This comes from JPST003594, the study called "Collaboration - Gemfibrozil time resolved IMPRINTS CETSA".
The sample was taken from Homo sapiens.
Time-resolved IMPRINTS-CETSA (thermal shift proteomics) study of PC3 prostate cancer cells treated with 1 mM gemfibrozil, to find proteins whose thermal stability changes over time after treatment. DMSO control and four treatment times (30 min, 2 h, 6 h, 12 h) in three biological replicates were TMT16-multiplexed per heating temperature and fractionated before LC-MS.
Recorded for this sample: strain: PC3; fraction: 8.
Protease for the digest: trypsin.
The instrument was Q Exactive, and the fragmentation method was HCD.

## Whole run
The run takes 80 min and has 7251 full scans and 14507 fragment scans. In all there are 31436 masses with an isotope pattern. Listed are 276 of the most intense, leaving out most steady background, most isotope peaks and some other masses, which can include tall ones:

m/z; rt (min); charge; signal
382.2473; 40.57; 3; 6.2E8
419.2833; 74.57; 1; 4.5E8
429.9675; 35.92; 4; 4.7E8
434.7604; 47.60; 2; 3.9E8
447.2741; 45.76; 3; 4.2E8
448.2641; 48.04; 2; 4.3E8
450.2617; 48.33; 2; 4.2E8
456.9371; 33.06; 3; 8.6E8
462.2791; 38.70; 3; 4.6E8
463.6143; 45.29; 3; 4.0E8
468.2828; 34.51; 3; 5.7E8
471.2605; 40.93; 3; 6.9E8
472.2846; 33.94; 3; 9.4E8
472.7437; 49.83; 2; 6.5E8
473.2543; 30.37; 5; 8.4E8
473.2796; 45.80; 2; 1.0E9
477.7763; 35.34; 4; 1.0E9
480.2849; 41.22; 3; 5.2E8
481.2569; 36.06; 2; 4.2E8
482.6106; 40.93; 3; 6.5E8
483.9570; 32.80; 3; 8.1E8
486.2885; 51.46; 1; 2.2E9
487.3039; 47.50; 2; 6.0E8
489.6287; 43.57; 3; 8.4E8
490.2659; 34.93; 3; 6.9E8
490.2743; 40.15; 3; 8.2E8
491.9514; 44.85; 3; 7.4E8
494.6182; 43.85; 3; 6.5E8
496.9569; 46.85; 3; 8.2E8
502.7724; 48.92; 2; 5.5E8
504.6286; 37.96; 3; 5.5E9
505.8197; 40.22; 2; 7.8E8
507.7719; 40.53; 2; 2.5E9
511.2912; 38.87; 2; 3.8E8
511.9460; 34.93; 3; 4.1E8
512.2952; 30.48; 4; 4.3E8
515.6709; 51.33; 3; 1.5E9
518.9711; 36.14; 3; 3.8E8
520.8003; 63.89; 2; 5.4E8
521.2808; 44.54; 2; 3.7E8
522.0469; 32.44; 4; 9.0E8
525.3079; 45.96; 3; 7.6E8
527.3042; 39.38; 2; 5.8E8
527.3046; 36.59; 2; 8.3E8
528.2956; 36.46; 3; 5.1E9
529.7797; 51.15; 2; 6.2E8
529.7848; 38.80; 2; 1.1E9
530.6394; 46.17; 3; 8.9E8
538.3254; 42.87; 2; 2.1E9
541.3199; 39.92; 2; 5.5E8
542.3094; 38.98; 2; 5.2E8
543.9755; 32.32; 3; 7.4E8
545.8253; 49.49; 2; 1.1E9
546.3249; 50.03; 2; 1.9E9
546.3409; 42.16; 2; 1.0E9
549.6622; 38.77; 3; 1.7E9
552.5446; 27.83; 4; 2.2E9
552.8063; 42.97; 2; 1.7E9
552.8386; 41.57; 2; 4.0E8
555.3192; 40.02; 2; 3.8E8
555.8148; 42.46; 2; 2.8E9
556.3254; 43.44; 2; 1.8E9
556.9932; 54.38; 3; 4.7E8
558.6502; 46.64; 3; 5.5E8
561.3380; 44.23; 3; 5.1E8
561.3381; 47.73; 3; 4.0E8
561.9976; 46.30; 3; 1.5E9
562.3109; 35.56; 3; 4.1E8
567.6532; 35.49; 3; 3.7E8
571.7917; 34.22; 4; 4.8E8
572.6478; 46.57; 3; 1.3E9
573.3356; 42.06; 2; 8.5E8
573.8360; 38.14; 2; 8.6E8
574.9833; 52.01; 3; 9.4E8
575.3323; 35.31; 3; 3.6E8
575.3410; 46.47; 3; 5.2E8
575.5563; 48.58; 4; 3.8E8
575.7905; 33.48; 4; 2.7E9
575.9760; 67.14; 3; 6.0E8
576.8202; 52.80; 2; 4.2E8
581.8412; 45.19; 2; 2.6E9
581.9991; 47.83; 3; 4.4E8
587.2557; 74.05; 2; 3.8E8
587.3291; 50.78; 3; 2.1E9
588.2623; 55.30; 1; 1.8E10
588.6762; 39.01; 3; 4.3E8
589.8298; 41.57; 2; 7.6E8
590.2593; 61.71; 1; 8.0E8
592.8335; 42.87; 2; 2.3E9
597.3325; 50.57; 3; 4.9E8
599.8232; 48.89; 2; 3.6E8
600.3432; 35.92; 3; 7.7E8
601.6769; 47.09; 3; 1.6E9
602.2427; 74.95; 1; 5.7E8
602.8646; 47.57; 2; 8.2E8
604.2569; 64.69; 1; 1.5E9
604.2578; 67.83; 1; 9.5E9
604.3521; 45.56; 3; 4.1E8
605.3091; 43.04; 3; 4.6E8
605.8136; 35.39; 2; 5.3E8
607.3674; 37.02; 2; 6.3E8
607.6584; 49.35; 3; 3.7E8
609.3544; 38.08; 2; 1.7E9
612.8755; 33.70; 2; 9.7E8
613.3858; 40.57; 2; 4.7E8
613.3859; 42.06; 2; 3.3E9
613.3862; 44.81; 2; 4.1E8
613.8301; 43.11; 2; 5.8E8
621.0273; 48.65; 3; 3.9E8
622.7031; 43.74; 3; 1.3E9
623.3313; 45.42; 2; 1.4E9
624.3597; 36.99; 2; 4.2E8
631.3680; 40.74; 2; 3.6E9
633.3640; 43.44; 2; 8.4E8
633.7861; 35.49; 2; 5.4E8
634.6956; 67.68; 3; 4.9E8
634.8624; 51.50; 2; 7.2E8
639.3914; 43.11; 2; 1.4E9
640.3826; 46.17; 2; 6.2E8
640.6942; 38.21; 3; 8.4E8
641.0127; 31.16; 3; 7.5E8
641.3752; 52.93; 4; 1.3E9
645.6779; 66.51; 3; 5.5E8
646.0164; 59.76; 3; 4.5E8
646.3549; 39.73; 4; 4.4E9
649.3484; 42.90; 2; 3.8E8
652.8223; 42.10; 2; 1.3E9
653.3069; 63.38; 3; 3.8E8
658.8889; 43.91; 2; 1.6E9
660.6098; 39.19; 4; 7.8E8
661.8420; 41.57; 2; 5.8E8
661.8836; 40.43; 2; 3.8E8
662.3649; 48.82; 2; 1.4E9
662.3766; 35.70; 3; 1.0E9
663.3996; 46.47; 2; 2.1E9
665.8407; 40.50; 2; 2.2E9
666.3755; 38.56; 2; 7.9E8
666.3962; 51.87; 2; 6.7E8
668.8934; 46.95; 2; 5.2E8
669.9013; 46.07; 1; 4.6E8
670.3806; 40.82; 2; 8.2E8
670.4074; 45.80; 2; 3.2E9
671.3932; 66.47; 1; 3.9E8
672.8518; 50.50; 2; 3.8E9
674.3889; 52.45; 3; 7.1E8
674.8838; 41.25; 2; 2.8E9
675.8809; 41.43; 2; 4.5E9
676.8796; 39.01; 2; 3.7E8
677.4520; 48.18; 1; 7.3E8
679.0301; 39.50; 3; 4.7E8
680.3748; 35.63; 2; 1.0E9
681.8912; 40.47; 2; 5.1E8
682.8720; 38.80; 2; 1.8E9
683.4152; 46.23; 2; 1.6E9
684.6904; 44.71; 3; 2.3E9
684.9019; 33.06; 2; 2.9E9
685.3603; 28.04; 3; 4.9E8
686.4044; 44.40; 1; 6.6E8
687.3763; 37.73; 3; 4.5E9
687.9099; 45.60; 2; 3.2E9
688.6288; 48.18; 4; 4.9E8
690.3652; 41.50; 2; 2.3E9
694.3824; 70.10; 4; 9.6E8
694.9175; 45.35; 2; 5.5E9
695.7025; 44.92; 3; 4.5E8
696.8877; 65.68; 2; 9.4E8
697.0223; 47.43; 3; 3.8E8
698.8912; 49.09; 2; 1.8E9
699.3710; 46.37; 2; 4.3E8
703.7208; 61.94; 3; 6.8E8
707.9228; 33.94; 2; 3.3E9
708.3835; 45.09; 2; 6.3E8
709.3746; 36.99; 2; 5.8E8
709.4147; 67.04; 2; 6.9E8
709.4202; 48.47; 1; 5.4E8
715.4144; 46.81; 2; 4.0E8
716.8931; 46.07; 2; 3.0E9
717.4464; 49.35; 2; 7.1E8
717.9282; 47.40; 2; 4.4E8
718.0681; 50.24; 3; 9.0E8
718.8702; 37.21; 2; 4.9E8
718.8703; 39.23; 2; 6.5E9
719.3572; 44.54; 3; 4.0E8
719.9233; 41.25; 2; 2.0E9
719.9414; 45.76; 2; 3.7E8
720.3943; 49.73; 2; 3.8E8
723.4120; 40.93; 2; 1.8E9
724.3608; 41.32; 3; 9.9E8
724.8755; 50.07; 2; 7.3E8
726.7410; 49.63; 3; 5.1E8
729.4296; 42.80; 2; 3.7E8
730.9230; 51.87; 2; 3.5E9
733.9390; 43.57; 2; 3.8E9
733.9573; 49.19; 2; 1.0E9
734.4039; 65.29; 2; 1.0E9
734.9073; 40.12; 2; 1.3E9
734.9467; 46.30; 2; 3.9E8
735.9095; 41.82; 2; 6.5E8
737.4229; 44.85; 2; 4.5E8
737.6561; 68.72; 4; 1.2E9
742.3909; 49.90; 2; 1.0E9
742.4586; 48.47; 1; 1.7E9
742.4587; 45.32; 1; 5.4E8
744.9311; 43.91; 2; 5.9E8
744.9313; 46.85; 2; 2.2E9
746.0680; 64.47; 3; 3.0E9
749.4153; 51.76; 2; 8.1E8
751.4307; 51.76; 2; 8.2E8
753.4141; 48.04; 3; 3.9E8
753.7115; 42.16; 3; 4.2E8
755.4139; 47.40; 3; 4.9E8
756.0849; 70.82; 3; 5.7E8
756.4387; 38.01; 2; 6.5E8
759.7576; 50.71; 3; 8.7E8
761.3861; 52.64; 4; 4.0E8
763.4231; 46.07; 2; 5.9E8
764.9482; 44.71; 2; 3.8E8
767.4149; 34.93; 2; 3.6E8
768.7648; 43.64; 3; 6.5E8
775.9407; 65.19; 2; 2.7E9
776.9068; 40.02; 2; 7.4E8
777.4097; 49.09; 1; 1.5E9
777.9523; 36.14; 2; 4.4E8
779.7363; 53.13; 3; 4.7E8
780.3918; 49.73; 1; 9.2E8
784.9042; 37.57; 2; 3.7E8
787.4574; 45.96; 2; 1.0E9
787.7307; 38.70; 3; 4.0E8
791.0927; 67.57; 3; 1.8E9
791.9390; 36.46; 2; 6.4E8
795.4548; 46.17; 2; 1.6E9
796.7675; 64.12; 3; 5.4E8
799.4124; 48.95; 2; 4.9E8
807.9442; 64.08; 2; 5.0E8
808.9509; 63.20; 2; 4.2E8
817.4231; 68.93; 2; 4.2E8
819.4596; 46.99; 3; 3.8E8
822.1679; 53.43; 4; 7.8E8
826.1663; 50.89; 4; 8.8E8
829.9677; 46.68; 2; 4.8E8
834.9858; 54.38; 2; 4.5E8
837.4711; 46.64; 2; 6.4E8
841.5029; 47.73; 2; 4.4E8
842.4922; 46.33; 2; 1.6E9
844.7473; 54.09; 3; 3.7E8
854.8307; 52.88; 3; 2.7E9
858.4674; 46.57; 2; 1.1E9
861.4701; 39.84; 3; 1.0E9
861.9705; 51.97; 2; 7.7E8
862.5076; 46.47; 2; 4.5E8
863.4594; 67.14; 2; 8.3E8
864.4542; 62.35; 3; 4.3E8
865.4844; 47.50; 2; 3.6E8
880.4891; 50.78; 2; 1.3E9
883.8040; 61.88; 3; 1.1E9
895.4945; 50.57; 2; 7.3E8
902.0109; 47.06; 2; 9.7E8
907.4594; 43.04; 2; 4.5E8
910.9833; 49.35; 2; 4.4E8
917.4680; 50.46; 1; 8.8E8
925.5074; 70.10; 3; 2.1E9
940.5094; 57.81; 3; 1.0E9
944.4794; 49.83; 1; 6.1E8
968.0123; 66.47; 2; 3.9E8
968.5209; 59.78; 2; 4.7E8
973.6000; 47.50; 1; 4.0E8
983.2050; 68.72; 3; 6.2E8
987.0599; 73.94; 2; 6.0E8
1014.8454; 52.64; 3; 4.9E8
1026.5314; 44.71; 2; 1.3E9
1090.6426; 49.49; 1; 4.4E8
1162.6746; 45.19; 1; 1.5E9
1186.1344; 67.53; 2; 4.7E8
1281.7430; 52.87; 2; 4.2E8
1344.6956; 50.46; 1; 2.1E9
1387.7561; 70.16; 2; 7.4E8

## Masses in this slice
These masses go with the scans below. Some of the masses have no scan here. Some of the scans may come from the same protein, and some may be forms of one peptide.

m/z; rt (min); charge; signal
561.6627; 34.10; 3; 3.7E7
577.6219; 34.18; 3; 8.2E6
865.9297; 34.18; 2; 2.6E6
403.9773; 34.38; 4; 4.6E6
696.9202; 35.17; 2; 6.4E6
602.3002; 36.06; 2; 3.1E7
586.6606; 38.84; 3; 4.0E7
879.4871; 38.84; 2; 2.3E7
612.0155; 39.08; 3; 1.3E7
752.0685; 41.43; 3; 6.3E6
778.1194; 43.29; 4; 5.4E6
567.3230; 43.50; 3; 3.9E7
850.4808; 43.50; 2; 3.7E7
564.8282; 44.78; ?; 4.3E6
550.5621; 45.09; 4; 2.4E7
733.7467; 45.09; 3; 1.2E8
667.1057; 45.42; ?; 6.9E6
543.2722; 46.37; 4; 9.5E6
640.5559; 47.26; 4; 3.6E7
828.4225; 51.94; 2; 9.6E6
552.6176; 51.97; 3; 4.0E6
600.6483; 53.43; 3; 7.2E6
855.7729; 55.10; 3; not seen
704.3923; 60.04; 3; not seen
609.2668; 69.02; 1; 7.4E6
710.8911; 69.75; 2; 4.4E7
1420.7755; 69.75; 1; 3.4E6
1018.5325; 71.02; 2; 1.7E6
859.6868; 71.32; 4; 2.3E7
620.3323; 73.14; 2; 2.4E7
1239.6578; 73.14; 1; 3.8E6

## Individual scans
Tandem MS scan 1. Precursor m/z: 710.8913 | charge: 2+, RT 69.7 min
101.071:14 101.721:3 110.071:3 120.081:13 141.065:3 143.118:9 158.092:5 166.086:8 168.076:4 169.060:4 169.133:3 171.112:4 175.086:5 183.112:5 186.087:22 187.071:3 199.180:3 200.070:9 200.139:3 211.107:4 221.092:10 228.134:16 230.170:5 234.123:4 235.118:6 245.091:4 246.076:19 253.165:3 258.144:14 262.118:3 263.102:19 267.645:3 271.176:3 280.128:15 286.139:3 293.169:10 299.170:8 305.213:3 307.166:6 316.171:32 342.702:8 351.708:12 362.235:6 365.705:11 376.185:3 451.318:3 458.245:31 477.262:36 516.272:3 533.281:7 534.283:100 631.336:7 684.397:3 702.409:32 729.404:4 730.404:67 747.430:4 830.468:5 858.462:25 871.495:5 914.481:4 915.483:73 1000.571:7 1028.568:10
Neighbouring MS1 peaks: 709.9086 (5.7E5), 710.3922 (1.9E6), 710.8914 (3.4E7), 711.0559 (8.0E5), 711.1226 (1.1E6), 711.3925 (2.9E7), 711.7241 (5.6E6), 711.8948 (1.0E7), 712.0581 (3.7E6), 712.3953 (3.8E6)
Candidate: (+304.21)-GDGPVQGIINF [confident]
Peak identities: 534.28 b3, 915.48 b7, 730.40 b5, 477.26 b2, 702.41 a5, 858.46 b6, 186.09 int QG, 263.10 y2-NH3, 228.13 int VQ, 280.13 y2, 101.07 immonium Q, 120.08 immonium F, 1028.57 b8, 143.12 int GI-CO, 166.09 y1, 299.17 int QGI, 631.34 b4, 1000.57 a8, 362.24 b1, 830.47 a6, 158.09 int QG-CO, 171.11 int GI, 516.27 b3-H2O, 305.21 tag ion, 200.14 int VQ-CO, 262.12 y2-H2O, 376.19 y3-NH3

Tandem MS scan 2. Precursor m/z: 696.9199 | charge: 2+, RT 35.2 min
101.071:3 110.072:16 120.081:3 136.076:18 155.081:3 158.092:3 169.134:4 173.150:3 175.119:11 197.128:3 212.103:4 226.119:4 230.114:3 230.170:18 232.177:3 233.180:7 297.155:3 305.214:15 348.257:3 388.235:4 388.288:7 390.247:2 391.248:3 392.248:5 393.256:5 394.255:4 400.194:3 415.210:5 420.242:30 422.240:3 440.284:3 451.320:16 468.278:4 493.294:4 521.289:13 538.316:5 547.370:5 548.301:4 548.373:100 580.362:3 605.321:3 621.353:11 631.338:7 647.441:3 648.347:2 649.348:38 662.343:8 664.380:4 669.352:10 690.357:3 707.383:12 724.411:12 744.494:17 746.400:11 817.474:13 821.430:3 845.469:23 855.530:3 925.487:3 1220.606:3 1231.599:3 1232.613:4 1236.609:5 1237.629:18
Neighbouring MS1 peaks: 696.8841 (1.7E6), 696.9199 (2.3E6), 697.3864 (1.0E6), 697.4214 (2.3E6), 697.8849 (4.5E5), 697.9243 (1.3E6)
Candidate: (+304.21)-DTQPVPK(+304.21) [confident]
Peak identities: 548.37 y2, 649.35 b3, 420.24 b1, 845.47 b5, 744.49 y4, 451.32 y1, 305.21 tag ion, 817.47 a5, 521.29 b2, 746.40 b4, 621.35 a3, 631.34 b3-H2O, 392.25 a1, 169.13 int PV-CO, 226.12 int QP, 212.10 int TQ-H2O, 493.29 a2, 925.49 b6-NH3, 230.11 int TQ, 101.07 immonium Q, 197.13 int PV, 422.24 int QPVP, 647.44 y3, 855.53 y5-NH3

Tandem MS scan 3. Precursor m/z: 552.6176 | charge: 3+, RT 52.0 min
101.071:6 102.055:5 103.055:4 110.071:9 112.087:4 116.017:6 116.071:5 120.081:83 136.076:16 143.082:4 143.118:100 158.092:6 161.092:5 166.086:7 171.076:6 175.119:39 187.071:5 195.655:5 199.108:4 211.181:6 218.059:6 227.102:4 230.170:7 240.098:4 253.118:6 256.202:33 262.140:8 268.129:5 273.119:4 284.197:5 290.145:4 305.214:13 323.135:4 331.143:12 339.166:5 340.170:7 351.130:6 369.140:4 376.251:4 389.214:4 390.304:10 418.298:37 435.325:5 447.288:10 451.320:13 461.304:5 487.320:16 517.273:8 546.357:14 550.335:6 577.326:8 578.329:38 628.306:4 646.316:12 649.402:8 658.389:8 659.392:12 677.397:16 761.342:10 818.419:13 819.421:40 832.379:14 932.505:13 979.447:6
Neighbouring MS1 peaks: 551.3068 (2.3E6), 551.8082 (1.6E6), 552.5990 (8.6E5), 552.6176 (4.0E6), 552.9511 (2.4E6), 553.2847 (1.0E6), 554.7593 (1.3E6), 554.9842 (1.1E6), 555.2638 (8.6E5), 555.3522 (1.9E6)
Candidate: (+304.21)-IC(+57.02)VFADEQVDR [confident]
Peak identities: 120.08 immonium F, 175.12 y1, 578.33 b2, 418.30 b1, 677.40 b3, 832.38 y7, 305.21 tag ion, 659.39 b3-H2O, 646.32 y5, 761.34 y6, 390.30 a1, 649.40 a3, 517.27 y4, 550.34 a2, 158.09 y1-NH3, 979.45 y8, 101.07 immonium Q, 187.07 int AD, 102.06 immonium E, 112.09 immonium R-NH3, 273.12 y2-NH3, 290.15 y2, 628.31 y5-H2O, 389.21 y3

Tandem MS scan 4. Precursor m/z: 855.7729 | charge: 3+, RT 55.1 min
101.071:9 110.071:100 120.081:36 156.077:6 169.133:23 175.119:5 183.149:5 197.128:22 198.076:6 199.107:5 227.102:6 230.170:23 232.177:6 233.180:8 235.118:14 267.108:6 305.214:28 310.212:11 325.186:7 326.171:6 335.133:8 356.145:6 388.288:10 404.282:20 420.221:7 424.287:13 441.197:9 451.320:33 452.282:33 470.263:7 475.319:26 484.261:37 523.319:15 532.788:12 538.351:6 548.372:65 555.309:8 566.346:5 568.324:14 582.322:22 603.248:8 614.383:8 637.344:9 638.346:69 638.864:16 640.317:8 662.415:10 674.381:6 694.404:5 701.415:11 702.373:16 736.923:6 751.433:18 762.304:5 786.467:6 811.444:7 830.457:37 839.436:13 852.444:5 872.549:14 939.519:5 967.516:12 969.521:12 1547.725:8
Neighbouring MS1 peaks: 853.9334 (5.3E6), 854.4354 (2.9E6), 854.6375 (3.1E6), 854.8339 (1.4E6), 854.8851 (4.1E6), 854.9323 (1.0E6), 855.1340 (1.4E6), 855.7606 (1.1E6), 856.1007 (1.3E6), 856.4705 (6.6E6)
Candidate: (+304.21)-YSFHPVEDFPAPEEYK(+304.21) via the M+2 peak [leaning]
Peak identities: 110.07 immonium H, 120.08 immonium F, 451.32 y1, 305.21 tag ion, 702.37 b3, 839.44 b4, 969.52 y5, 441.20 int PVED, 614.38 y2, 555.31 b2, 640.32 b8^2+, 420.22 b4^2+, 811.44 a4, 356.15 int PEE, 326.17 int PVE, 674.38 a3

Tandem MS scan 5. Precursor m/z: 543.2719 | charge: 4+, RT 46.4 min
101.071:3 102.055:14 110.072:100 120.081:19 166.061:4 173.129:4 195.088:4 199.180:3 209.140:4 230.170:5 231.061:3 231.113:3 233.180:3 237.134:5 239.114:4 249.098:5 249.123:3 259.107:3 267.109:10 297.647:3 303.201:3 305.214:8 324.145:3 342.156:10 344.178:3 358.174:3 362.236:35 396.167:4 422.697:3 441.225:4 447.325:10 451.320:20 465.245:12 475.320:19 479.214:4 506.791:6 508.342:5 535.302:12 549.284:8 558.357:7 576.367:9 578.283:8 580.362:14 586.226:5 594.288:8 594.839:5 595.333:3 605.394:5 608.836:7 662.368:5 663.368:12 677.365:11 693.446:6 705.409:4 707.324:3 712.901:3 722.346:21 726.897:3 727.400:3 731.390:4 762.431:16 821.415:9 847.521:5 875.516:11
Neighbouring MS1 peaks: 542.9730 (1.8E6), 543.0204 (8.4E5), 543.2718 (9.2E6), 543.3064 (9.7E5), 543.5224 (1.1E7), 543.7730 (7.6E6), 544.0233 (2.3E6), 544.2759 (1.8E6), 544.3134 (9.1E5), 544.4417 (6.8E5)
Candidate: (+304.21)-GLTEGLHGFHVHEFGDN [confident]
Peak identities: 110.07 immonium H, 362.24 b1, 475.32 b2, 120.08 immonium F, 762.43 b5, 102.06 immonium E, 535.30 b8^2+, 875.52 b6, 677.37 b10^2+, 267.11 int HE, 342.16 int HGF, 447.33 a2, 576.37 b3, 305.21 tag ion, 558.36 b3-H2O, 608.84 b9^2+, 506.79 b7^2+, 237.13 int HV, 847.52 a6, 249.10 int HE-H2O, 705.41 b4, 209.14 int HV-CO, 195.09 int HG, 239.11 int HE-CO, 441.23 int GFHV, 479.21 int HGFH, 231.06 y2-NH3, 727.40 b11^2+ M+1, 726.90 b11^2+

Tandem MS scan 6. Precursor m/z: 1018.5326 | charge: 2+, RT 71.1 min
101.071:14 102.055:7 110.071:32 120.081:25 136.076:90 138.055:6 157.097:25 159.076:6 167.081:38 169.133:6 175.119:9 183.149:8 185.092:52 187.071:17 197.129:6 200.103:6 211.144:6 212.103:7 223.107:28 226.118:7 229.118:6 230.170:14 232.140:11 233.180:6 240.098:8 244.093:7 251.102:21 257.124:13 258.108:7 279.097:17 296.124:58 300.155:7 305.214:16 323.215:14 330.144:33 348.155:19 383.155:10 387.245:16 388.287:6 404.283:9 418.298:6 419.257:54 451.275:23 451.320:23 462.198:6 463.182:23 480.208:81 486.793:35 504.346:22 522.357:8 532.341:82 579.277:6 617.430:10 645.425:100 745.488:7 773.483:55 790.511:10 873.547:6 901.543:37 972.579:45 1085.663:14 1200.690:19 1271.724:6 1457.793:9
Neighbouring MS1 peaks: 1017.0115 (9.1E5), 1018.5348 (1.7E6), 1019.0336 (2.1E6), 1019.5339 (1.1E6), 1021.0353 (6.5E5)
Candidate: (+304.21)-NIIQQAIDAGEVPSYN [confident]
Peak identities: 645.43 b3, 136.08 immonium Y, 532.34 b2, 480.21 y4, 296.12 y2, 773.48 b4, 419.26 b1, 185.09 int PS, 972.58 b6, 167.08 int PS-H2O, 901.54 b5, 330.14 int PSY-H2O, 223.11 int SY-CO, 157.10 int PS-CO, 463.18 y4-NH3, 504.35 a2, 251.10 int SY, 348.16 int PSY, 1200.69 b8, 279.10 y2-NH3, 187.07 int DA, 305.21 tag ion, 101.07 immonium Q, 1085.66 b7, 257.12 int QQ, 383.16 y3, 617.43 a3, 1457.79 b11, 240.10 int AGE-H2O, 102.06 immonium E, 745.49 a4, 244.09 int DAG, 300.16 int AID, 258.11 int AGE, 197.13 int VP, 579.28 y5, 873.55 a5, 169.13 int VP-CO, 200.10 int QA, 229.12 int ID, 159.08 int DA-CO, 1271.72 b9, 462.20 y4-H2O

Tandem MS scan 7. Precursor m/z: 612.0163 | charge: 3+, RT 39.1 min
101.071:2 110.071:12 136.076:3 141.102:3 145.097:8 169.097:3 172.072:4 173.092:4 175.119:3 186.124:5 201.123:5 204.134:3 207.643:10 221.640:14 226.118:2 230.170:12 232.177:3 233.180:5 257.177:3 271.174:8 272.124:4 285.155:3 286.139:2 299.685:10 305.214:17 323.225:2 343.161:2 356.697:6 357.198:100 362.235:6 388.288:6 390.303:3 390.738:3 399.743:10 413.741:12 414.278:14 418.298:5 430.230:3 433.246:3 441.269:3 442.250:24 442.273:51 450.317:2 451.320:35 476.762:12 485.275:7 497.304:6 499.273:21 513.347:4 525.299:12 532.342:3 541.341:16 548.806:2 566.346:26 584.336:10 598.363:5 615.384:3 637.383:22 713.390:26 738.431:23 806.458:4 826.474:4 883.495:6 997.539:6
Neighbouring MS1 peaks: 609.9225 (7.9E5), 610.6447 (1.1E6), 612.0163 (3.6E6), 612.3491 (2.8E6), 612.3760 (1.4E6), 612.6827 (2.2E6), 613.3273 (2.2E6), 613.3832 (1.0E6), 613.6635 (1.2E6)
Candidate: (+304.21)-HVGDLGNVTADK(+304.21) [confident]
Peak identities: 357.20 b4^2+, 442.27 b1, 451.32 y1, 713.39 b4, 566.35 y2, 442.25 b6^2+, 738.43 y4, 637.38 y3, 499.27 b7^2+, 305.21 tag ion, 541.34 b2, 414.28 a1, 221.64 b1^2+, 413.74 b5^2+, 110.07 immonium H, 299.69 b3^2+, 145.10 int TA-CO, 271.17 b2^2+, 883.50 b6, 997.54 b7, 598.36 b3, 201.12 int VT, 272.12 int VGD, 172.07 int GN, 513.35 a2, 173.09 int TA, 826.47 b5, 285.16 int LGN, 433.25 b6-H2O^2+, 286.14 int GDL, 548.81 b8^2+, 343.16 int GDLG

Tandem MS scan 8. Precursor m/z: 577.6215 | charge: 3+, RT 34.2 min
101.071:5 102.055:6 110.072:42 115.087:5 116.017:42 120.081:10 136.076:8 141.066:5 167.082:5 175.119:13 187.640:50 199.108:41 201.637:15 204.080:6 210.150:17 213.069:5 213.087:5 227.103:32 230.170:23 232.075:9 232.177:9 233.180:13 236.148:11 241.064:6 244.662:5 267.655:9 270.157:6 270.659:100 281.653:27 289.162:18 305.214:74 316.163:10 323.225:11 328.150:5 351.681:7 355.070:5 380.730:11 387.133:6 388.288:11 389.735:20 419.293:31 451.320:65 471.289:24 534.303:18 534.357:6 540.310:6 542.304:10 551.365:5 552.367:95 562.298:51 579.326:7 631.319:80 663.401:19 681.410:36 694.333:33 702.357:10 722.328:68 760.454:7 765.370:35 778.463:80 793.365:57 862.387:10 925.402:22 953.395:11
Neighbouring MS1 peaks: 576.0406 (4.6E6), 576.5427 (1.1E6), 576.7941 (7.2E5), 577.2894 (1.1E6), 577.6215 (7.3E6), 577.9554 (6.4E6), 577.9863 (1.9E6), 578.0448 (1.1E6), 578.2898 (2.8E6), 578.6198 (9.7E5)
Candidate: (+304.21)-PC(+57.02)C(+57.02)AC(+57.02)PETK(+304.21) [confident]
Peak identities: 552.37 y2, 778.46 y4, 305.21 tag ion, 722.33 b3, 451.32 y1, 793.37 b4, 562.30 b2, 681.41 y3, 765.37 a4, 694.33 a3, 925.40 a5, 389.74 y4^2+, 663.40 y3-H2O, 534.30 a2, 380.73 y4-H2O^2+, 953.40 b5, 760.45 y4-H2O, 387.13 int C(+57.02)PE, 534.36 y2-H2O, 102.06 immonium E, 328.15 int PET

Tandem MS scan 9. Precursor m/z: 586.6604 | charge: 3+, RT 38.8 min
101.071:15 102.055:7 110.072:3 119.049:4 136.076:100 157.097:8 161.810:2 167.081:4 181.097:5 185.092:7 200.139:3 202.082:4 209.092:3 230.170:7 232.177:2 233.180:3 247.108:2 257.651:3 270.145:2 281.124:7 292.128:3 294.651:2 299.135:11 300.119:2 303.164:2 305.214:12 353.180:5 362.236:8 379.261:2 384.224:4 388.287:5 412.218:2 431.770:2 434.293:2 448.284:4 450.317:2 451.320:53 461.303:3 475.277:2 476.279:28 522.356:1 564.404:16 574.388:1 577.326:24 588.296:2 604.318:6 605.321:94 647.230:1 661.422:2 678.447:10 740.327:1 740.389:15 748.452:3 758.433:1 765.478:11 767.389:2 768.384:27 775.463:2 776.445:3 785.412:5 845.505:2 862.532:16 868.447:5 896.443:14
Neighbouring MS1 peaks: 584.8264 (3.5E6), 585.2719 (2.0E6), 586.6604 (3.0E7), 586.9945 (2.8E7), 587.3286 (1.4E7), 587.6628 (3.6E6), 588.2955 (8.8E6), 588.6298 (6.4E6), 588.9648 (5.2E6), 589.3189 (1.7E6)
Candidate: (+304.21)-GNEYQPSNIK(+304.21) [confident]
Peak identities: 136.08 immonium Y, 605.32 b3, 451.32 y1, 476.28 b2, 768.38 b4, 577.33 y7^2+, 862.53 y5, 564.40 y2, 101.07 immonium Q, 740.39 a4, 896.44 b5, 305.21 tag ion, 765.48 y4, 299.14 int PSN, 678.45 y3, 157.10 int PS-CO, 362.24 b1, 102.06 immonium E, 185.09 int PS, 281.12 int PSN-H2O, 868.45 a5, 448.28 a2, 167.08 int PS-H2O, 202.08 int SN, 748.45 y4-NH3, 292.13 int YQ, 431.77 y5^2+, 845.51 y5-NH3, 412.22 int PSNI, 661.42 y3-NH3, 434.29 y1-NH3, 588.30 b3-NH3

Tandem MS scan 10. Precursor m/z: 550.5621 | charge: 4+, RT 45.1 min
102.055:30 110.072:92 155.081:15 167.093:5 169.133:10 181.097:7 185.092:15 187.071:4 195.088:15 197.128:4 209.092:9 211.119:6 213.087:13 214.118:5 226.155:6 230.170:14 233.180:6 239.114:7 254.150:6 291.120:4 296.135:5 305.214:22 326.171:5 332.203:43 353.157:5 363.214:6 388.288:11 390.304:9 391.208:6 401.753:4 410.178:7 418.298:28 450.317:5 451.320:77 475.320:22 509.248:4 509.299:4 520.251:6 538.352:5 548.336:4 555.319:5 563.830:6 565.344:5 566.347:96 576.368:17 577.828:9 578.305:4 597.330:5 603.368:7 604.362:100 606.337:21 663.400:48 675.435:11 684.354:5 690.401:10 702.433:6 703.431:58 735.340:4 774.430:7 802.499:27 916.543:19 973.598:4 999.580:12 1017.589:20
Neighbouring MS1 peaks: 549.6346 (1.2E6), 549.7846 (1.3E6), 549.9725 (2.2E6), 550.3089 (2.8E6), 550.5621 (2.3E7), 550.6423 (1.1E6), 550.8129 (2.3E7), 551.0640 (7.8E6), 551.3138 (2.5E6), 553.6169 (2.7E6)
Candidate: (+304.21)-LGEVVNTHGPVEPDK(+304.21) [confident]
Peak identities: 604.36 b3, 566.35 y2, 110.07 immonium H, 451.32 y1, 703.43 b4, 663.40 y3, 332.20 y3^2+, 102.06 immonium E, 418.30 b1, 802.50 b5, 305.21 tag ion, 475.32 b2, 606.34 b9^2+, 1017.59 b7, 916.54 b6, 576.37 a3, 155.08 int GP, 185.09 int PD-CO, 195.09 int HG, 213.09 int PD, 999.58 b7-H2O, 675.44 a4, 169.13 int PV-CO, 577.83 b8^2+, 390.30 a1, 410.18 int NTHG, 774.43 y4-H2O, 239.11 int TH, 211.12 int TH-CO, 254.15 int GPV, 391.21 int HGPV, 597.33 b9-H2O^2+, 167.09 int HG-CO, 326.17 int PVE, 353.16 int NTH, 214.12 int VN, 296.14 int THG, 548.34 y2-H2O, 187.07 int GE, 197.13 int PV

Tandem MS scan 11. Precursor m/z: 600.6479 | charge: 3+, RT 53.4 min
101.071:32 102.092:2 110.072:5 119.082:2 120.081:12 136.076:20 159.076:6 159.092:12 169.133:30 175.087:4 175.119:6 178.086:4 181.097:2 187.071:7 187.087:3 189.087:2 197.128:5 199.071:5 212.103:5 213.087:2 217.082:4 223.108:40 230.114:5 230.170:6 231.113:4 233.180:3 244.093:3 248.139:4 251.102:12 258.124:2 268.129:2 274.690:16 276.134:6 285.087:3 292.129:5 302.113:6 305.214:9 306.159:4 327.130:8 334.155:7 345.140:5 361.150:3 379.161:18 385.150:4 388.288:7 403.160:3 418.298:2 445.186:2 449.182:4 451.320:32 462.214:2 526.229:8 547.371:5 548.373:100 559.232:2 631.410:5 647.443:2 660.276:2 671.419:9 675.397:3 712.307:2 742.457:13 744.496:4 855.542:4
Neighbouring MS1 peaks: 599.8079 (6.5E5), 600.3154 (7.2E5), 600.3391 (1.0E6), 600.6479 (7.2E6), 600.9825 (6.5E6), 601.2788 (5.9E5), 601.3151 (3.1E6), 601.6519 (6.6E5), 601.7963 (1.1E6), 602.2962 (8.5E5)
Relative to scan 2, this peptide measures about 407.10 Da heavier. Recurring here: scan 2's y1, y2, y3 and y4.
Candidate: SYQFWDTQPVPK(+304.21) [confident]
Peak identities: 548.37 y2, 223.11 a2, 101.07 immonium Q, 451.32 y1, 169.13 int PV-CO, 136.08 immonium Y, 379.16 b3, 274.69 y2^2+, 159.09 immonium W, 251.10 b2, 120.08 immonium F, 305.21 tag ion, 327.13 int DTQ-H2O, 526.23 b4, 334.16 int FW, 302.11 int WD, 276.13 int QF, 212.10 int TQ-H2O, 199.07 int DT-H2O, 230.11 int TQ, 197.13 int PV, 292.13 int YQ, 345.14 int DTQ, 449.18 int FWD, 248.14 int QF-CO, 217.08 int DT, 385.15 int WDT-H2O, 306.16 int FW-CO, 744.50 y4, 403.16 int WDT, 361.15 b3-H2O, 189.09 int DT-CO, 712.31 b5, 647.44 y3, 462.21 int QFW

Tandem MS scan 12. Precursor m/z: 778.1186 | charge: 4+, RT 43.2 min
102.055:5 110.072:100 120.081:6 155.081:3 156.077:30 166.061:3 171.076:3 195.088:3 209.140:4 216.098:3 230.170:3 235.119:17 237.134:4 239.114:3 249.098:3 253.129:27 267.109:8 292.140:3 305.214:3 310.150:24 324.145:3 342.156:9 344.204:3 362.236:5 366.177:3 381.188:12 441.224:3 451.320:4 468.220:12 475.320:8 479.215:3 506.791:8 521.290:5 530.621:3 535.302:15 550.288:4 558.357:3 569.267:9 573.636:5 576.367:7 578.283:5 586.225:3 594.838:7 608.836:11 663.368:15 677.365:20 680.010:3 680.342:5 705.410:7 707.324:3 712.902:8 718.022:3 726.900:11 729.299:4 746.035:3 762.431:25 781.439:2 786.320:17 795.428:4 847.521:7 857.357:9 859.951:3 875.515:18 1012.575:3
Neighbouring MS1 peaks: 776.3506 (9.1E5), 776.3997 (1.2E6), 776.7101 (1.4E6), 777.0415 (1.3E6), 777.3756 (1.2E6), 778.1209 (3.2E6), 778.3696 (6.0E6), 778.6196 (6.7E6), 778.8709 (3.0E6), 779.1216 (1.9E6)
Relative to scan 5, this peptide measures about 939.39 Da heavier. The peaks in common include scan 5's b4, b5, b6, b7^2+, b8^2+, b9^2+, b10^2+ and b11^2+.
Candidate: (+304.21)-GLTEGLHGFHVHEFGDNTAGC(+57.02)TSAGPH [confident]
Peak identities: 110.07 immonium H, 156.08 y1, 253.13 y2, 762.43 b5, 310.15 y3, 677.37 b10^2+, 875.52 b6, 786.32 y8, 235.12 y2-H2O, 535.30 b8^2+, 381.19 y4, 468.22 y5, 608.84 b9^2+, 726.90 b11^2+, 857.36 y9, 569.27 y6, 342.16 int HGF, 506.79 b7^2+, 267.11 int HE, 475.32 b2, 705.41 b4, 847.52 a6, 576.37 b3, 120.08 immonium F, 573.64 b13^3+, 680.34 b16^3+ M+1, 362.24 b1, 102.06 immonium E, 237.13 int HV, 795.43 b12^2+, 209.14 int HV-CO, 729.30 y7, 718.02 b17^3+, 249.10 int HE-H2O, 292.14 y3-H2O, 155.08 int GP, 195.09 int HG, 558.36 b3-H2O, 859.95 b13^2+, 441.22 int GFHV, 239.11 int HE-CO, 680.01 b16^3+, 366.18 int VHE, 305.21 tag ion, 479.22 int HGFH, 1012.58 b7, 530.62 b12^3+, 216.10 int NT

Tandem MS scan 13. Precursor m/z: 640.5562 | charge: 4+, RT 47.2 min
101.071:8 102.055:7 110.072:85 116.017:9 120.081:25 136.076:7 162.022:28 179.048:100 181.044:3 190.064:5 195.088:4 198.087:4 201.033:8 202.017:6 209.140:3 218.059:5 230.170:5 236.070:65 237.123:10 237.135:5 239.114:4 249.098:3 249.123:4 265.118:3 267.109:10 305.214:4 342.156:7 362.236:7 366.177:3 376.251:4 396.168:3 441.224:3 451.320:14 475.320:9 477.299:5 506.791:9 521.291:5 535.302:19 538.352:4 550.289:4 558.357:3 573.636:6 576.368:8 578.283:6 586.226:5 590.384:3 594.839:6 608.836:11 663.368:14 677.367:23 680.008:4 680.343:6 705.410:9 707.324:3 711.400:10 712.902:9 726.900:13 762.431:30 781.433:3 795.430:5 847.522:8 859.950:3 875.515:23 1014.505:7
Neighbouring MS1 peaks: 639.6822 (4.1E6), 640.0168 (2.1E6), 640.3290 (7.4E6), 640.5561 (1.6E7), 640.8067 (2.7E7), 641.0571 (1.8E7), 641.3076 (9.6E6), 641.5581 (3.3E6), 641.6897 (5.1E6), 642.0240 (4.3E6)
Compared with scan 5, this peptide measures about 389.14 Da heavier. Recurring here: that scan's b4, b5, b6, b7^2+, b8^2+, b9^2+, b10^2+ and b11^2+.
Candidate: (+304.21)-GLTEGLHGFHVHEFGDNTAGC(+57.02) [confident]
Peak identities: 179.05 y1, 110.07 immonium H, 236.07 y2, 762.43 b5, 120.08 immonium F, 677.37 b10^2+, 875.52 b6, 535.30 b8^2+, 726.90 b11^2+, 608.84 b9^2+, 267.11 int HE, 475.32 b2, 705.41 b4, 506.79 b7^2+, 847.52 a6, 576.37 b3, 342.16 int HGF, 102.06 immonium E, 362.24 b1, 573.64 b13^3+, 680.34 b16^3+ M+1, 237.14 int HV, 218.06 y2-H2O, 795.43 b12^2+, 305.21 tag ion, 195.09 int HG, 680.01 b16^3+, 239.11 int HE-CO, 441.22 int GFHV, 859.95 b13^2+, 366.18 int VHE, 209.14 int HV-CO, 249.10 int HE-H2O, 558.36 b3-H2O

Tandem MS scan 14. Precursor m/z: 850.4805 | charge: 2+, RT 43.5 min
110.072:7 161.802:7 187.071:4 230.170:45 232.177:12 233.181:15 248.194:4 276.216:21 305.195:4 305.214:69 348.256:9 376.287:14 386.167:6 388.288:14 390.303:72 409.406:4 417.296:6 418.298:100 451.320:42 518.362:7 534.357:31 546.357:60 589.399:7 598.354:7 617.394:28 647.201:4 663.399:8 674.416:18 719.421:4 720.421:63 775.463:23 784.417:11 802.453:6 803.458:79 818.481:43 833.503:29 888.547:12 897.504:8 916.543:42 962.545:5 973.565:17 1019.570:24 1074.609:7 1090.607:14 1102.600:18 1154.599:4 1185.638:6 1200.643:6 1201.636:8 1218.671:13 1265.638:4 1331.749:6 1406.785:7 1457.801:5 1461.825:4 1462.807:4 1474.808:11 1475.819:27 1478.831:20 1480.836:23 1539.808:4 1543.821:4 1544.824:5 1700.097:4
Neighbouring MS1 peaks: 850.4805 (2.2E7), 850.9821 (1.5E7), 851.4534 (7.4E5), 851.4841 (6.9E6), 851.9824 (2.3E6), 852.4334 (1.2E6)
Candidate: (+304.21)-IQAGEIGEM(+15.99)K(+304.21) [confident]
Peak identities: 418.30 b1, 803.46 b5, 390.30 a1, 305.21 tag ion, 720.42 y4-CH4SO, 546.36 b2, 818.48 parent-CH4SO^2+, 451.32 y1, 916.54 b6, 534.36 y2-CH4SO, 833.50 y5-CH4SO, 617.39 b3, 1019.57 y7-CH4SO, 775.46 a5, 674.42 b4, 1102.60 b8, 973.57 b7, 1090.61 y8-CH4SO, 1218.67 y9-CH4SO, 888.55 a6, 784.42 y4, 663.40 y3-CH4SO, 897.50 y5, 589.40 a3, 598.35 y2, 518.36 a2, 1074.61 a8, 1185.64 b9-CH4SO, 386.17 int QAGE, 962.55 y6-CH4SO, 1154.60 y8, 187.07 int GE, 1265.64 y9-NH3

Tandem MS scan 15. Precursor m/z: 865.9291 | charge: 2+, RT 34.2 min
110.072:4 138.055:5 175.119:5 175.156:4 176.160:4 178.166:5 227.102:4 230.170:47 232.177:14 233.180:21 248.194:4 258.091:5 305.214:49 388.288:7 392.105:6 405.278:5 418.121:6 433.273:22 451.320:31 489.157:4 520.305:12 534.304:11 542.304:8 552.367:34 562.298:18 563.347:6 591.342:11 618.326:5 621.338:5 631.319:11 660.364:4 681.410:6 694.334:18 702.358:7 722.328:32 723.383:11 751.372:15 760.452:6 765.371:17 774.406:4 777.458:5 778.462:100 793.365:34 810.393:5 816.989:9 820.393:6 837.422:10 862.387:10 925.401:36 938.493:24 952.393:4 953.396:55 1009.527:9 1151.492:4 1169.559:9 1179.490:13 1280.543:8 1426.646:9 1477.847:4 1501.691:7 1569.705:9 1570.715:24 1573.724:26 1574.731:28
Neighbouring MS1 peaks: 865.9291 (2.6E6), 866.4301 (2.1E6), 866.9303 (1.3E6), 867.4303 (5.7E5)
The same neutral mass as scan 8, in a different charge state and at about the same time. Recurring here: that scan's b2, b3, b4, b5, y1, y2, y3 and y4.
Candidate: (+304.21)-PC(+57.02)C(+57.02)AC(+57.02)PETK(+304.21) [confident]
Peak identities: 778.46 y4, 953.40 b5, 305.21 tag ion, 925.40 a5, 552.37 y2, 793.37 b4, 722.33 b3, 451.32 y1, 938.49 y5, 694.33 a3, 562.30 b2, 765.37 a4, 1179.49 b7, 534.30 a2, 1009.53 y6, 1169.56 y7, 1280.54 b8, 681.41 y3, 392.11 int C(+57.02)C(+57.02)A, 760.45 y4-H2O, 258.09 int C(+57.02)P, 1151.49 a7, 227.10 int PE, 489.16 int C(+57.02)AC(+57.02)P

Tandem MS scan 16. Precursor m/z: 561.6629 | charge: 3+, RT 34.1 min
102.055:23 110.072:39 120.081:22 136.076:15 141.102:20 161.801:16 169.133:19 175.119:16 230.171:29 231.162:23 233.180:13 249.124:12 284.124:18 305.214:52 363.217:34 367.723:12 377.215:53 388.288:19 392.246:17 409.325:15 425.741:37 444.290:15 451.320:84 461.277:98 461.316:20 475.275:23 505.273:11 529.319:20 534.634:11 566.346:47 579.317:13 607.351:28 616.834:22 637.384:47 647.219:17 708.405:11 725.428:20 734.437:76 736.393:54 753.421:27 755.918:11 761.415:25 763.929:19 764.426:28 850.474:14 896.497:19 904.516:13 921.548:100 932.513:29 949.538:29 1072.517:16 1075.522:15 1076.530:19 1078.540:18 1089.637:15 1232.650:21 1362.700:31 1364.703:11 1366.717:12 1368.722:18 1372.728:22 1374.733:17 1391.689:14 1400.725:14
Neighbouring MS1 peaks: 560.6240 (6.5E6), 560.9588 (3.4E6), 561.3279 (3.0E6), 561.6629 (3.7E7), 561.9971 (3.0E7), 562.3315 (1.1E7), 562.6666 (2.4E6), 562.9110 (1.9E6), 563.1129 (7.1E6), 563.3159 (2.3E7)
Candidate: (+304.21)-RYEPVPADK(+304.21) [confident]
Peak identities: 921.55 a5, 451.32 y1, 734.44 y4, 736.39 b3-NH3, 377.22 b3^2+, 305.21 tag ion, 637.38 y3, 566.35 y2, 425.74 b4^2+, 949.54 b5, 932.51 b5-NH3, 607.35 b2-NH3, 753.42 b3, 102.06 immonium E, 231.16 b1^2+, 475.28 b5^2+, 616.83 b8^2+, 1232.65 b8, 461.32 b1, 725.43 a3, 284.12 int PAD, 136.08 immonium Y, 850.47 b4, 367.72 y4^2+

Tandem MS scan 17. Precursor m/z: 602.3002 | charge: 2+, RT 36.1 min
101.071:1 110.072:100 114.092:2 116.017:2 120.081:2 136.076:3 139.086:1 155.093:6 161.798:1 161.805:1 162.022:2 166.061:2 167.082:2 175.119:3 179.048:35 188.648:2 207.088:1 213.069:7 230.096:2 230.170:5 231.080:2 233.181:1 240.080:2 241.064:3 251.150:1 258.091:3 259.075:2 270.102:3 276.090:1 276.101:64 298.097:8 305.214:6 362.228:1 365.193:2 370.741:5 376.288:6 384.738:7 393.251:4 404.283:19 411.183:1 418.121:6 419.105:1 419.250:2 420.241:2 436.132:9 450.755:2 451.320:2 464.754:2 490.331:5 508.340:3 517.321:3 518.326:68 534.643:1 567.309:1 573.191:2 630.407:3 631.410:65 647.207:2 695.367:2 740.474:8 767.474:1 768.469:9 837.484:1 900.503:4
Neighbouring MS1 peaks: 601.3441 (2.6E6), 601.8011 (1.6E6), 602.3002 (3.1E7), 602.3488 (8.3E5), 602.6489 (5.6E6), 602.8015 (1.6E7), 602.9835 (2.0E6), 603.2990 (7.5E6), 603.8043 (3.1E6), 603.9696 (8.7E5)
Candidate: (+304.21)-VNIHC(+57.02)PC(+57.02) [confident]
Peak identities: 110.07 immonium H, 518.33 b2, 631.41 b3, 276.10 y2, 179.05 y1, 404.28 b1, 436.13 y3, 768.47 b4, 740.47 a4, 298.10 int HC(+57.02), 384.74 b4^2+, 305.21 tag ion, 376.29 a1, 418.12 y3-H2O, 490.33 a2, 258.09 y2-H2O, 270.10 int HC(+57.02)-CO, 573.19 y4, 365.19 int NIH, 464.75 b5^2+, 251.15 int IH, 411.18 int IHC(+57.02)

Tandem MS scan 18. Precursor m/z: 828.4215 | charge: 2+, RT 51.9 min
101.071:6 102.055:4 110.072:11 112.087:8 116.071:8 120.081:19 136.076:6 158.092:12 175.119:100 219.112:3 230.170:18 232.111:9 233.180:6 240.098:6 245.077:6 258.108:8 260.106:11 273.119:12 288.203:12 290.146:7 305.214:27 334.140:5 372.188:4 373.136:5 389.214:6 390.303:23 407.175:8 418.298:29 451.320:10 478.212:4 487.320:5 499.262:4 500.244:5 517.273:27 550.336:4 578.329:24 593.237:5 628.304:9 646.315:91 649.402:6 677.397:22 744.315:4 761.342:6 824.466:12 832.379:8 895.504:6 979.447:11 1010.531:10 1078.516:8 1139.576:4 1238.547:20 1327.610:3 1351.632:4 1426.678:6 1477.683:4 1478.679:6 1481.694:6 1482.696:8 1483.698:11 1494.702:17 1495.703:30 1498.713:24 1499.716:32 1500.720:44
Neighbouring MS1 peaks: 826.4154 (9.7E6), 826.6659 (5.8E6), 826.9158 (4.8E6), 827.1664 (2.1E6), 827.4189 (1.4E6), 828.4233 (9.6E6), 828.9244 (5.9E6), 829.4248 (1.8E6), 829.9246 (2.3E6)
Same neutral mass as scan 3, at another charge and at about the same time. Shared peaks include scan 3's y1, y2, y3, y4, y5, y6, y7 and y8.
Candidate: (+304.21)-IC(+57.02)VFADEQVDR [confident]
Peak identities: 175.12 y1, 646.32 y5, 418.30 b1, 517.27 y4, 305.21 tag ion, 578.33 b2, 390.30 a1, 677.40 b3, 1238.55 y10, 120.08 immonium F, 824.47 b4, 273.12 y2-NH3, 158.09 y1-NH3, 979.45 y8, 260.11 int C(+57.02)V, 1010.53 b6, 628.30 y5-H2O, 232.11 int C(+57.02)V-CO, 407.18 int C(+57.02)VF, 832.38 y7, 112.09 immonium R-NH3, 258.11 int EQ, 1078.52 y9, 290.15 y2, 389.21 y3, 895.50 b5, 245.08 int DE, 240.10 int EQ-H2O, 101.07 immonium Q, 761.34 y6, 649.40 a3, 334.14 int FAD, 500.24 y4-NH3, 373.14 int DEQ, 744.32 y6-NH3, 372.19 y3-NH3, 1139.58 b7, 102.06 immonium E, 550.34 a2, 478.21 int C(+57.02)VFA, 499.26 y4-H2O, 219.11 int FA

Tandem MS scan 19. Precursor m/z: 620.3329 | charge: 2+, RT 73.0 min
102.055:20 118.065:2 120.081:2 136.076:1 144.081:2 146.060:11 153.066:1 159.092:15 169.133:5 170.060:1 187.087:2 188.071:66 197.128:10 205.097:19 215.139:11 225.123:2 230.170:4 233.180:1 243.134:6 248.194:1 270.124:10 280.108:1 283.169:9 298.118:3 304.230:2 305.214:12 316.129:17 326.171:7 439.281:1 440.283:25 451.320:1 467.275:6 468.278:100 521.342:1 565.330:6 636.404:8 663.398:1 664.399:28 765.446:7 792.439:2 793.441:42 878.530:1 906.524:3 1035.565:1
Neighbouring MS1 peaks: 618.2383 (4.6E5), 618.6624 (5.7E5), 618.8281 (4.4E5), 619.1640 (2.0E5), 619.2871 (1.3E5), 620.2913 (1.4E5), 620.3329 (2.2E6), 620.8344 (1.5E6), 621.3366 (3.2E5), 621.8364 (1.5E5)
Candidate: (+304.21)-YPVELEW [confident]
Peak identities: 468.28 b1, 793.44 b4, 664.40 b3, 440.28 a1, 102.06 immonium E, 205.10 y1, 316.13 y2-H2O, 159.09 immonium W, 305.21 tag ion, 215.14 int EL-CO, 197.13 int PV, 636.40 a3, 765.45 a4, 326.17 int PVE, 243.13 int EL, 565.33 b2, 169.13 int PV-CO, 906.52 b5, 225.12 int EL-H2O, 187.09 y1-H2O, 136.08 immonium Y, 1035.57 b6, 878.53 a5

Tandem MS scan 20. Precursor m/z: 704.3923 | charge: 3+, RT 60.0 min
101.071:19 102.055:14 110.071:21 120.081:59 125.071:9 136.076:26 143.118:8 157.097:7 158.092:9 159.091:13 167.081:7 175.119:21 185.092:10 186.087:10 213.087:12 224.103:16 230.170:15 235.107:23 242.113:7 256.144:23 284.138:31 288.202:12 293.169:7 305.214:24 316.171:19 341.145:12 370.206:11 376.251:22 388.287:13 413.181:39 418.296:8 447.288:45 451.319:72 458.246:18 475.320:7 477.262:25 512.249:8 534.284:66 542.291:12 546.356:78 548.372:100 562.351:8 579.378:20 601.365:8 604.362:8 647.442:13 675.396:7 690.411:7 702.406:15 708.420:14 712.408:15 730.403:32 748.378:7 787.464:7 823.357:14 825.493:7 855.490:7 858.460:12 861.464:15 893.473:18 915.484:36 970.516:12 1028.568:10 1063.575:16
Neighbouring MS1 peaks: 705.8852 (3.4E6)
Relative to scan 1, this peptide measures about 690.39 Da heavier. Recurring here: scan 1's b2, b3, b5, b6, b7 and b8. Shifted by that mass: that scan's y2 to 970.52 (y5 here).
Candidate: (+304.21)-GDGPVQGIIN(+0.98)FEQK(+304.21) [confident]
Peak identities: 451.32 y1, 534.28 b3, 120.08 immonium F, 915.48 b7, 730.40 b5, 477.26 b2, 305.21 tag ion, 579.38 y2, 101.07 immonium Q, 702.41 a5, 102.06 immonium E, 708.42 y3, 970.52 y5, 858.46 b6, 1028.57 b8, 562.35 y2-NH3, 855.49 y4, 690.41 y3-H2O

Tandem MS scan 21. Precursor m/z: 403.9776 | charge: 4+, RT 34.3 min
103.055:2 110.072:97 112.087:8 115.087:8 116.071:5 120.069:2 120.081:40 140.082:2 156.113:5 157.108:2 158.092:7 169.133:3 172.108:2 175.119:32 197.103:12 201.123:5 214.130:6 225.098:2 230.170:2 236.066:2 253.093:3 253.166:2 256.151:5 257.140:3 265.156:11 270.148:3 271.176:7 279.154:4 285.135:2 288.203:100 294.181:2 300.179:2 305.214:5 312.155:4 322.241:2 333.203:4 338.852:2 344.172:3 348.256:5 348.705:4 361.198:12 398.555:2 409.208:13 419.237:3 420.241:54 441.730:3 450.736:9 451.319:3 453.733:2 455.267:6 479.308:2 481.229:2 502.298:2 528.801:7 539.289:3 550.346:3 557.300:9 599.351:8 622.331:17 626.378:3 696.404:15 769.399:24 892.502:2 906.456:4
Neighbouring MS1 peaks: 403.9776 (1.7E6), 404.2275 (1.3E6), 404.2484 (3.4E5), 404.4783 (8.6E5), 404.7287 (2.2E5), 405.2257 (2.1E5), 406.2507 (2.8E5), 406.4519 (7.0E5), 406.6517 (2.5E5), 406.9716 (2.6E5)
Candidate: (+304.21)-DHFGRPPVDIR [confident]
Peak identities: 288.20 y2, 110.07 immonium H, 420.24 b1, 120.08 immonium F, 175.12 y1, 696.40 y6, 409.21 int PPVD, 361.20 int FGR, 450.74 b5-NH3^2+, 557.30 b2, 112.09 immonium R-NH3, 599.35 y5, 528.80 y9^2+, 271.18 y2-NH3, 158.09 y1-NH3, 214.13 int GR, 455.27 y8^2+, 305.21 tag ion, 279.15 b2^2+, 312.16 int PVD, 348.71 y6^2+, 270.15 b2-H2O^2+, 257.14 int HF-CO, 539.29 b2-H2O, 300.18 y5^2+, 892.50 y8-NH3, 285.14 int HF, 502.30 y4, 157.11 y1-H2O, 398.56 y10^3+, 294.18 int PPV, 338.85 b6^3+

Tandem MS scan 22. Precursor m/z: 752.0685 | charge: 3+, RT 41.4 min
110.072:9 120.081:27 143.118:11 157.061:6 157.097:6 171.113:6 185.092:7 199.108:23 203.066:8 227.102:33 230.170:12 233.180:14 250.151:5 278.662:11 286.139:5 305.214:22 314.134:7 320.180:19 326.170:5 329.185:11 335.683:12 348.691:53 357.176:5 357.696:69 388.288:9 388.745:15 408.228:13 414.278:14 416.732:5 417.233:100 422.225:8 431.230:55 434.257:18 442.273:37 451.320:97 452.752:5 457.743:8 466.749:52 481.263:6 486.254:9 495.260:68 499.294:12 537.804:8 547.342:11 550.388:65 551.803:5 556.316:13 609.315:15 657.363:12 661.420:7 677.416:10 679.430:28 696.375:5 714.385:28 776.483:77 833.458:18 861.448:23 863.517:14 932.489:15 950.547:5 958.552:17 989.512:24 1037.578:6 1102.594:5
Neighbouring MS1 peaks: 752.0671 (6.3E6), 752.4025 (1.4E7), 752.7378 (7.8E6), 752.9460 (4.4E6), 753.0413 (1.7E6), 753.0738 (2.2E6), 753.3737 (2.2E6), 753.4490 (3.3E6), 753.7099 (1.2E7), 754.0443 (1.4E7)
Candidate: (+304.21)-HGGTGFAGIDSSSPEVK(+304.21) [confident]
Peak identities: 451.32 y1, 776.48 y4, 357.70 b5^2+, 495.26 b8^2+, 550.39 y2, 431.23 b6^2+, 348.69 b5-H2O^2+, 466.75 b7^2+, 442.27 b1, 227.10 int PE, 679.43 y3, 714.39 b5, 120.08 immonium F, 989.51 b8, 861.45 b6, 199.11 int PE-CO, 305.21 tag ion, 320.18 b4-H2O^2+, 833.46 a6, 932.49 b7, 388.75 y4^2+, 609.32 b10^2+, 863.52 y5, 414.28 a1, 556.32 b3, 499.29 b2, 657.36 b4, 143.12 int GI-CO, 329.19 b4^2+, 278.66 b3^2+, 110.07 immonium H, 486.25 b8-H2O^2+, 422.23 b6-H2O^2+, 203.07 int DS, 457.74 b7-H2O^2+, 661.42 y3-H2O, 185.09 int SP, 314.13 int SPE, 157.10 int SP-CO, 171.11 int GI, 1037.58 y7, 551.80 b9^2+, 1102.59 b9, 357.18 int AGID, 250.15 b2^2+, 950.55 y6, 326.17 int PEV, 696.38 b5-H2O, 286.14 int GID

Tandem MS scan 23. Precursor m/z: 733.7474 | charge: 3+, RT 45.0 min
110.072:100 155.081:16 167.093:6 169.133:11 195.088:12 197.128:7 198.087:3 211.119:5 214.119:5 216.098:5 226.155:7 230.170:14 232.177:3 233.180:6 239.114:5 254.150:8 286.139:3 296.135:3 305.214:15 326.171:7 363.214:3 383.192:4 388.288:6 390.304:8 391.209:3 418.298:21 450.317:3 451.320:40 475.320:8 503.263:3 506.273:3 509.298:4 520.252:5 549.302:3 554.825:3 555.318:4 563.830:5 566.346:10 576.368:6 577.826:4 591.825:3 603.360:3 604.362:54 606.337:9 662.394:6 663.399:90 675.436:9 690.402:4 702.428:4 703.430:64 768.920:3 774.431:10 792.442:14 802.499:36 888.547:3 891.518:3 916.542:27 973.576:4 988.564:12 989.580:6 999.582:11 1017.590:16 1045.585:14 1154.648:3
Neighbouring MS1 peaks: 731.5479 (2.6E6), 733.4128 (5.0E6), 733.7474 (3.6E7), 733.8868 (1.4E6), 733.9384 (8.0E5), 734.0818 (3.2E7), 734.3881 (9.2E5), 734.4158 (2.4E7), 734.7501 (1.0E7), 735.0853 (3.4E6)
Same neutral mass as scan 10, at another charge and at about the same time. Recurring here: that scan's b5, b6, b7, b8^2+, b9^2+, y1, y2 and y3.
Candidate: (+304.21)-LGEVVNTHGPVEPDK(+304.21) [confident]
Peak identities: 110.07 immonium H, 663.40 y3, 703.43 b4, 604.36 b3, 451.32 y1, 802.50 b5, 916.54 b6, 418.30 b1, 1017.59 b7, 155.08 int GP, 305.21 tag ion, 1045.59 y7, 792.44 y4, 195.09 int HG, 988.56 y6, 169.13 int PV-CO, 999.58 b7-H2O, 774.43 y4-H2O, 566.35 y2, 675.44 a4, 606.34 b9^2+, 254.15 int GPV, 475.32 b2, 390.30 a1, 197.13 int PV, 326.17 int PVE, 167.09 int HG-CO, 576.37 a3, 211.12 int TH-CO, 239.11 int TH, 214.12 int VN, 216.10 int NT, 383.19 int GPVE, 577.83 b8^2+, 296.14 int THG, 391.21 int HGPV, 591.83 y8^2+, 768.92 b12^2+, 198.09 int NT-H2O, 891.52 y5, 286.14 int GEV, 1154.65 b8, 888.55 a6

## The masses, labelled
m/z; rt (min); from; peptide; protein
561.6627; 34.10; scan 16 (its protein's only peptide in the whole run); (+304.21)-RYEPVPADK(+304.21); SHFL (rests on one peptide)
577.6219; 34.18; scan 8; (+304.21)-PC(+57.02)C(+57.02)AC(+57.02)PETK(+304.21); COX17
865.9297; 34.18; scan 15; (+304.21)-PC(+57.02)C(+57.02)AC(+57.02)PETK(+304.21); COX17
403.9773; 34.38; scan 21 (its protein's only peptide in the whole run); (+304.21)-DHFGRPPVDIR; SCAF8 (rests on one peptide)
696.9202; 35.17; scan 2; (+304.21)-DTQPVPK(+304.21); NMT1 (or a close relative)
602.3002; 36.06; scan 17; (+304.21)-VNIHC(+57.02)PC(+57.02); L3HYPDH
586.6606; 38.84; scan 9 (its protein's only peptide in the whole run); (+304.21)-GNEYQPSNIK(+304.21); MRPL34 (rests on one peptide)
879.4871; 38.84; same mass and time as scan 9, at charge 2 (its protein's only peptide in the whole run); (+304.21)-GNEYQPSNIK(+304.21); MRPL34 (rests on one peptide)
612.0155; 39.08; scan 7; (+304.21)-HVGDLGNVTADK(+304.21); SOD1
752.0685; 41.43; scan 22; (+304.21)-HGGTGFAGIDSSSPEVK(+304.21); PCBP1
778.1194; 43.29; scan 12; (+304.21)-GLTEGLHGFHVHEFGDNTAGC(+57.02)TSAGPH; SOD1
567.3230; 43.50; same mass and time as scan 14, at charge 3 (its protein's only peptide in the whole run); (+304.21)-IQAGEIGEM(+15.99)K(+304.21); YBX3 (rests on one peptide)
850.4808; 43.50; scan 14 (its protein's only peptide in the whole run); (+304.21)-IQAGEIGEM(+15.99)K(+304.21); YBX3 (rests on one peptide)
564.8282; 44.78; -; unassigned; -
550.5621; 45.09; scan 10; (+304.21)-LGEVVNTHGPVEPDK(+304.21); NMT1
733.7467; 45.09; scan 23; (+304.21)-LGEVVNTHGPVEPDK(+304.21); NMT1
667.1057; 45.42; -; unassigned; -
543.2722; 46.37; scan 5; (+304.21)-GLTEGLHGFHVHEFGDN; SOD1
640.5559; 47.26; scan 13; (+304.21)-GLTEGLHGFHVHEFGDNTAGC(+57.02); SOD1
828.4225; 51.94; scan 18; (+304.21)-IC(+57.02)VFADEQVDR; L3HYPDH
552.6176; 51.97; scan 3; (+304.21)-IC(+57.02)VFADEQVDR; L3HYPDH
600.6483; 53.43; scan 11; SYQFWDTQPVPK(+304.21); NMT1
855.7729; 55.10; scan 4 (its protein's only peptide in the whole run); (+304.21)-YSFHPVEDFPAPEEYK(+304.21) via the M+2 peak (uncertain); WIPF2, if the peptide is right (rests on one peptide)
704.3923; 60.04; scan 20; (+304.21)-GDGPVQGIIN(+0.98)FEQK(+304.21); SOD1
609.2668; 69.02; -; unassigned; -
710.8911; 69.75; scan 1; (+304.21)-GDGPVQGIINF; SOD1
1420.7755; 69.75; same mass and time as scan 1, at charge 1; (+304.21)-GDGPVQGIINF; SOD1
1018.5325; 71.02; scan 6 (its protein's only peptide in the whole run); (+304.21)-NIIQQAIDAGEVPSYN; DNAJC9 (rests on one peptide)
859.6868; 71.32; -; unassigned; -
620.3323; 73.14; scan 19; (+304.21)-YPVELEW; PPAT
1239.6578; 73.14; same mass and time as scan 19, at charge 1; (+304.21)-YPVELEW; PPAT

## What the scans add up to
- Scans 1, 5, 7, 12, 13 and 20: 6 peptides of Superoxide dismutase [Cu-Zn] (SOD1, P00441). These scans cover residues 11-24, 38-64 and 81-92 of its 154 residues.
- Scans 2, 10, 11 and 23: 3 peptides of Glycylpeptide N-tetradecanoyltransferase 1 (NMT1, P30419). These scans cover residues 116-142 of its 496 residues. 1 of the peptides could also come from a close relative.
- Scans 3, 17 and 18: 2 peptides of Trans-3-hydroxy-L-proline dehydratase (L3HYPDH, Q96EM0). These scans cover residues 133-139 and 260-270 of its 354 residues.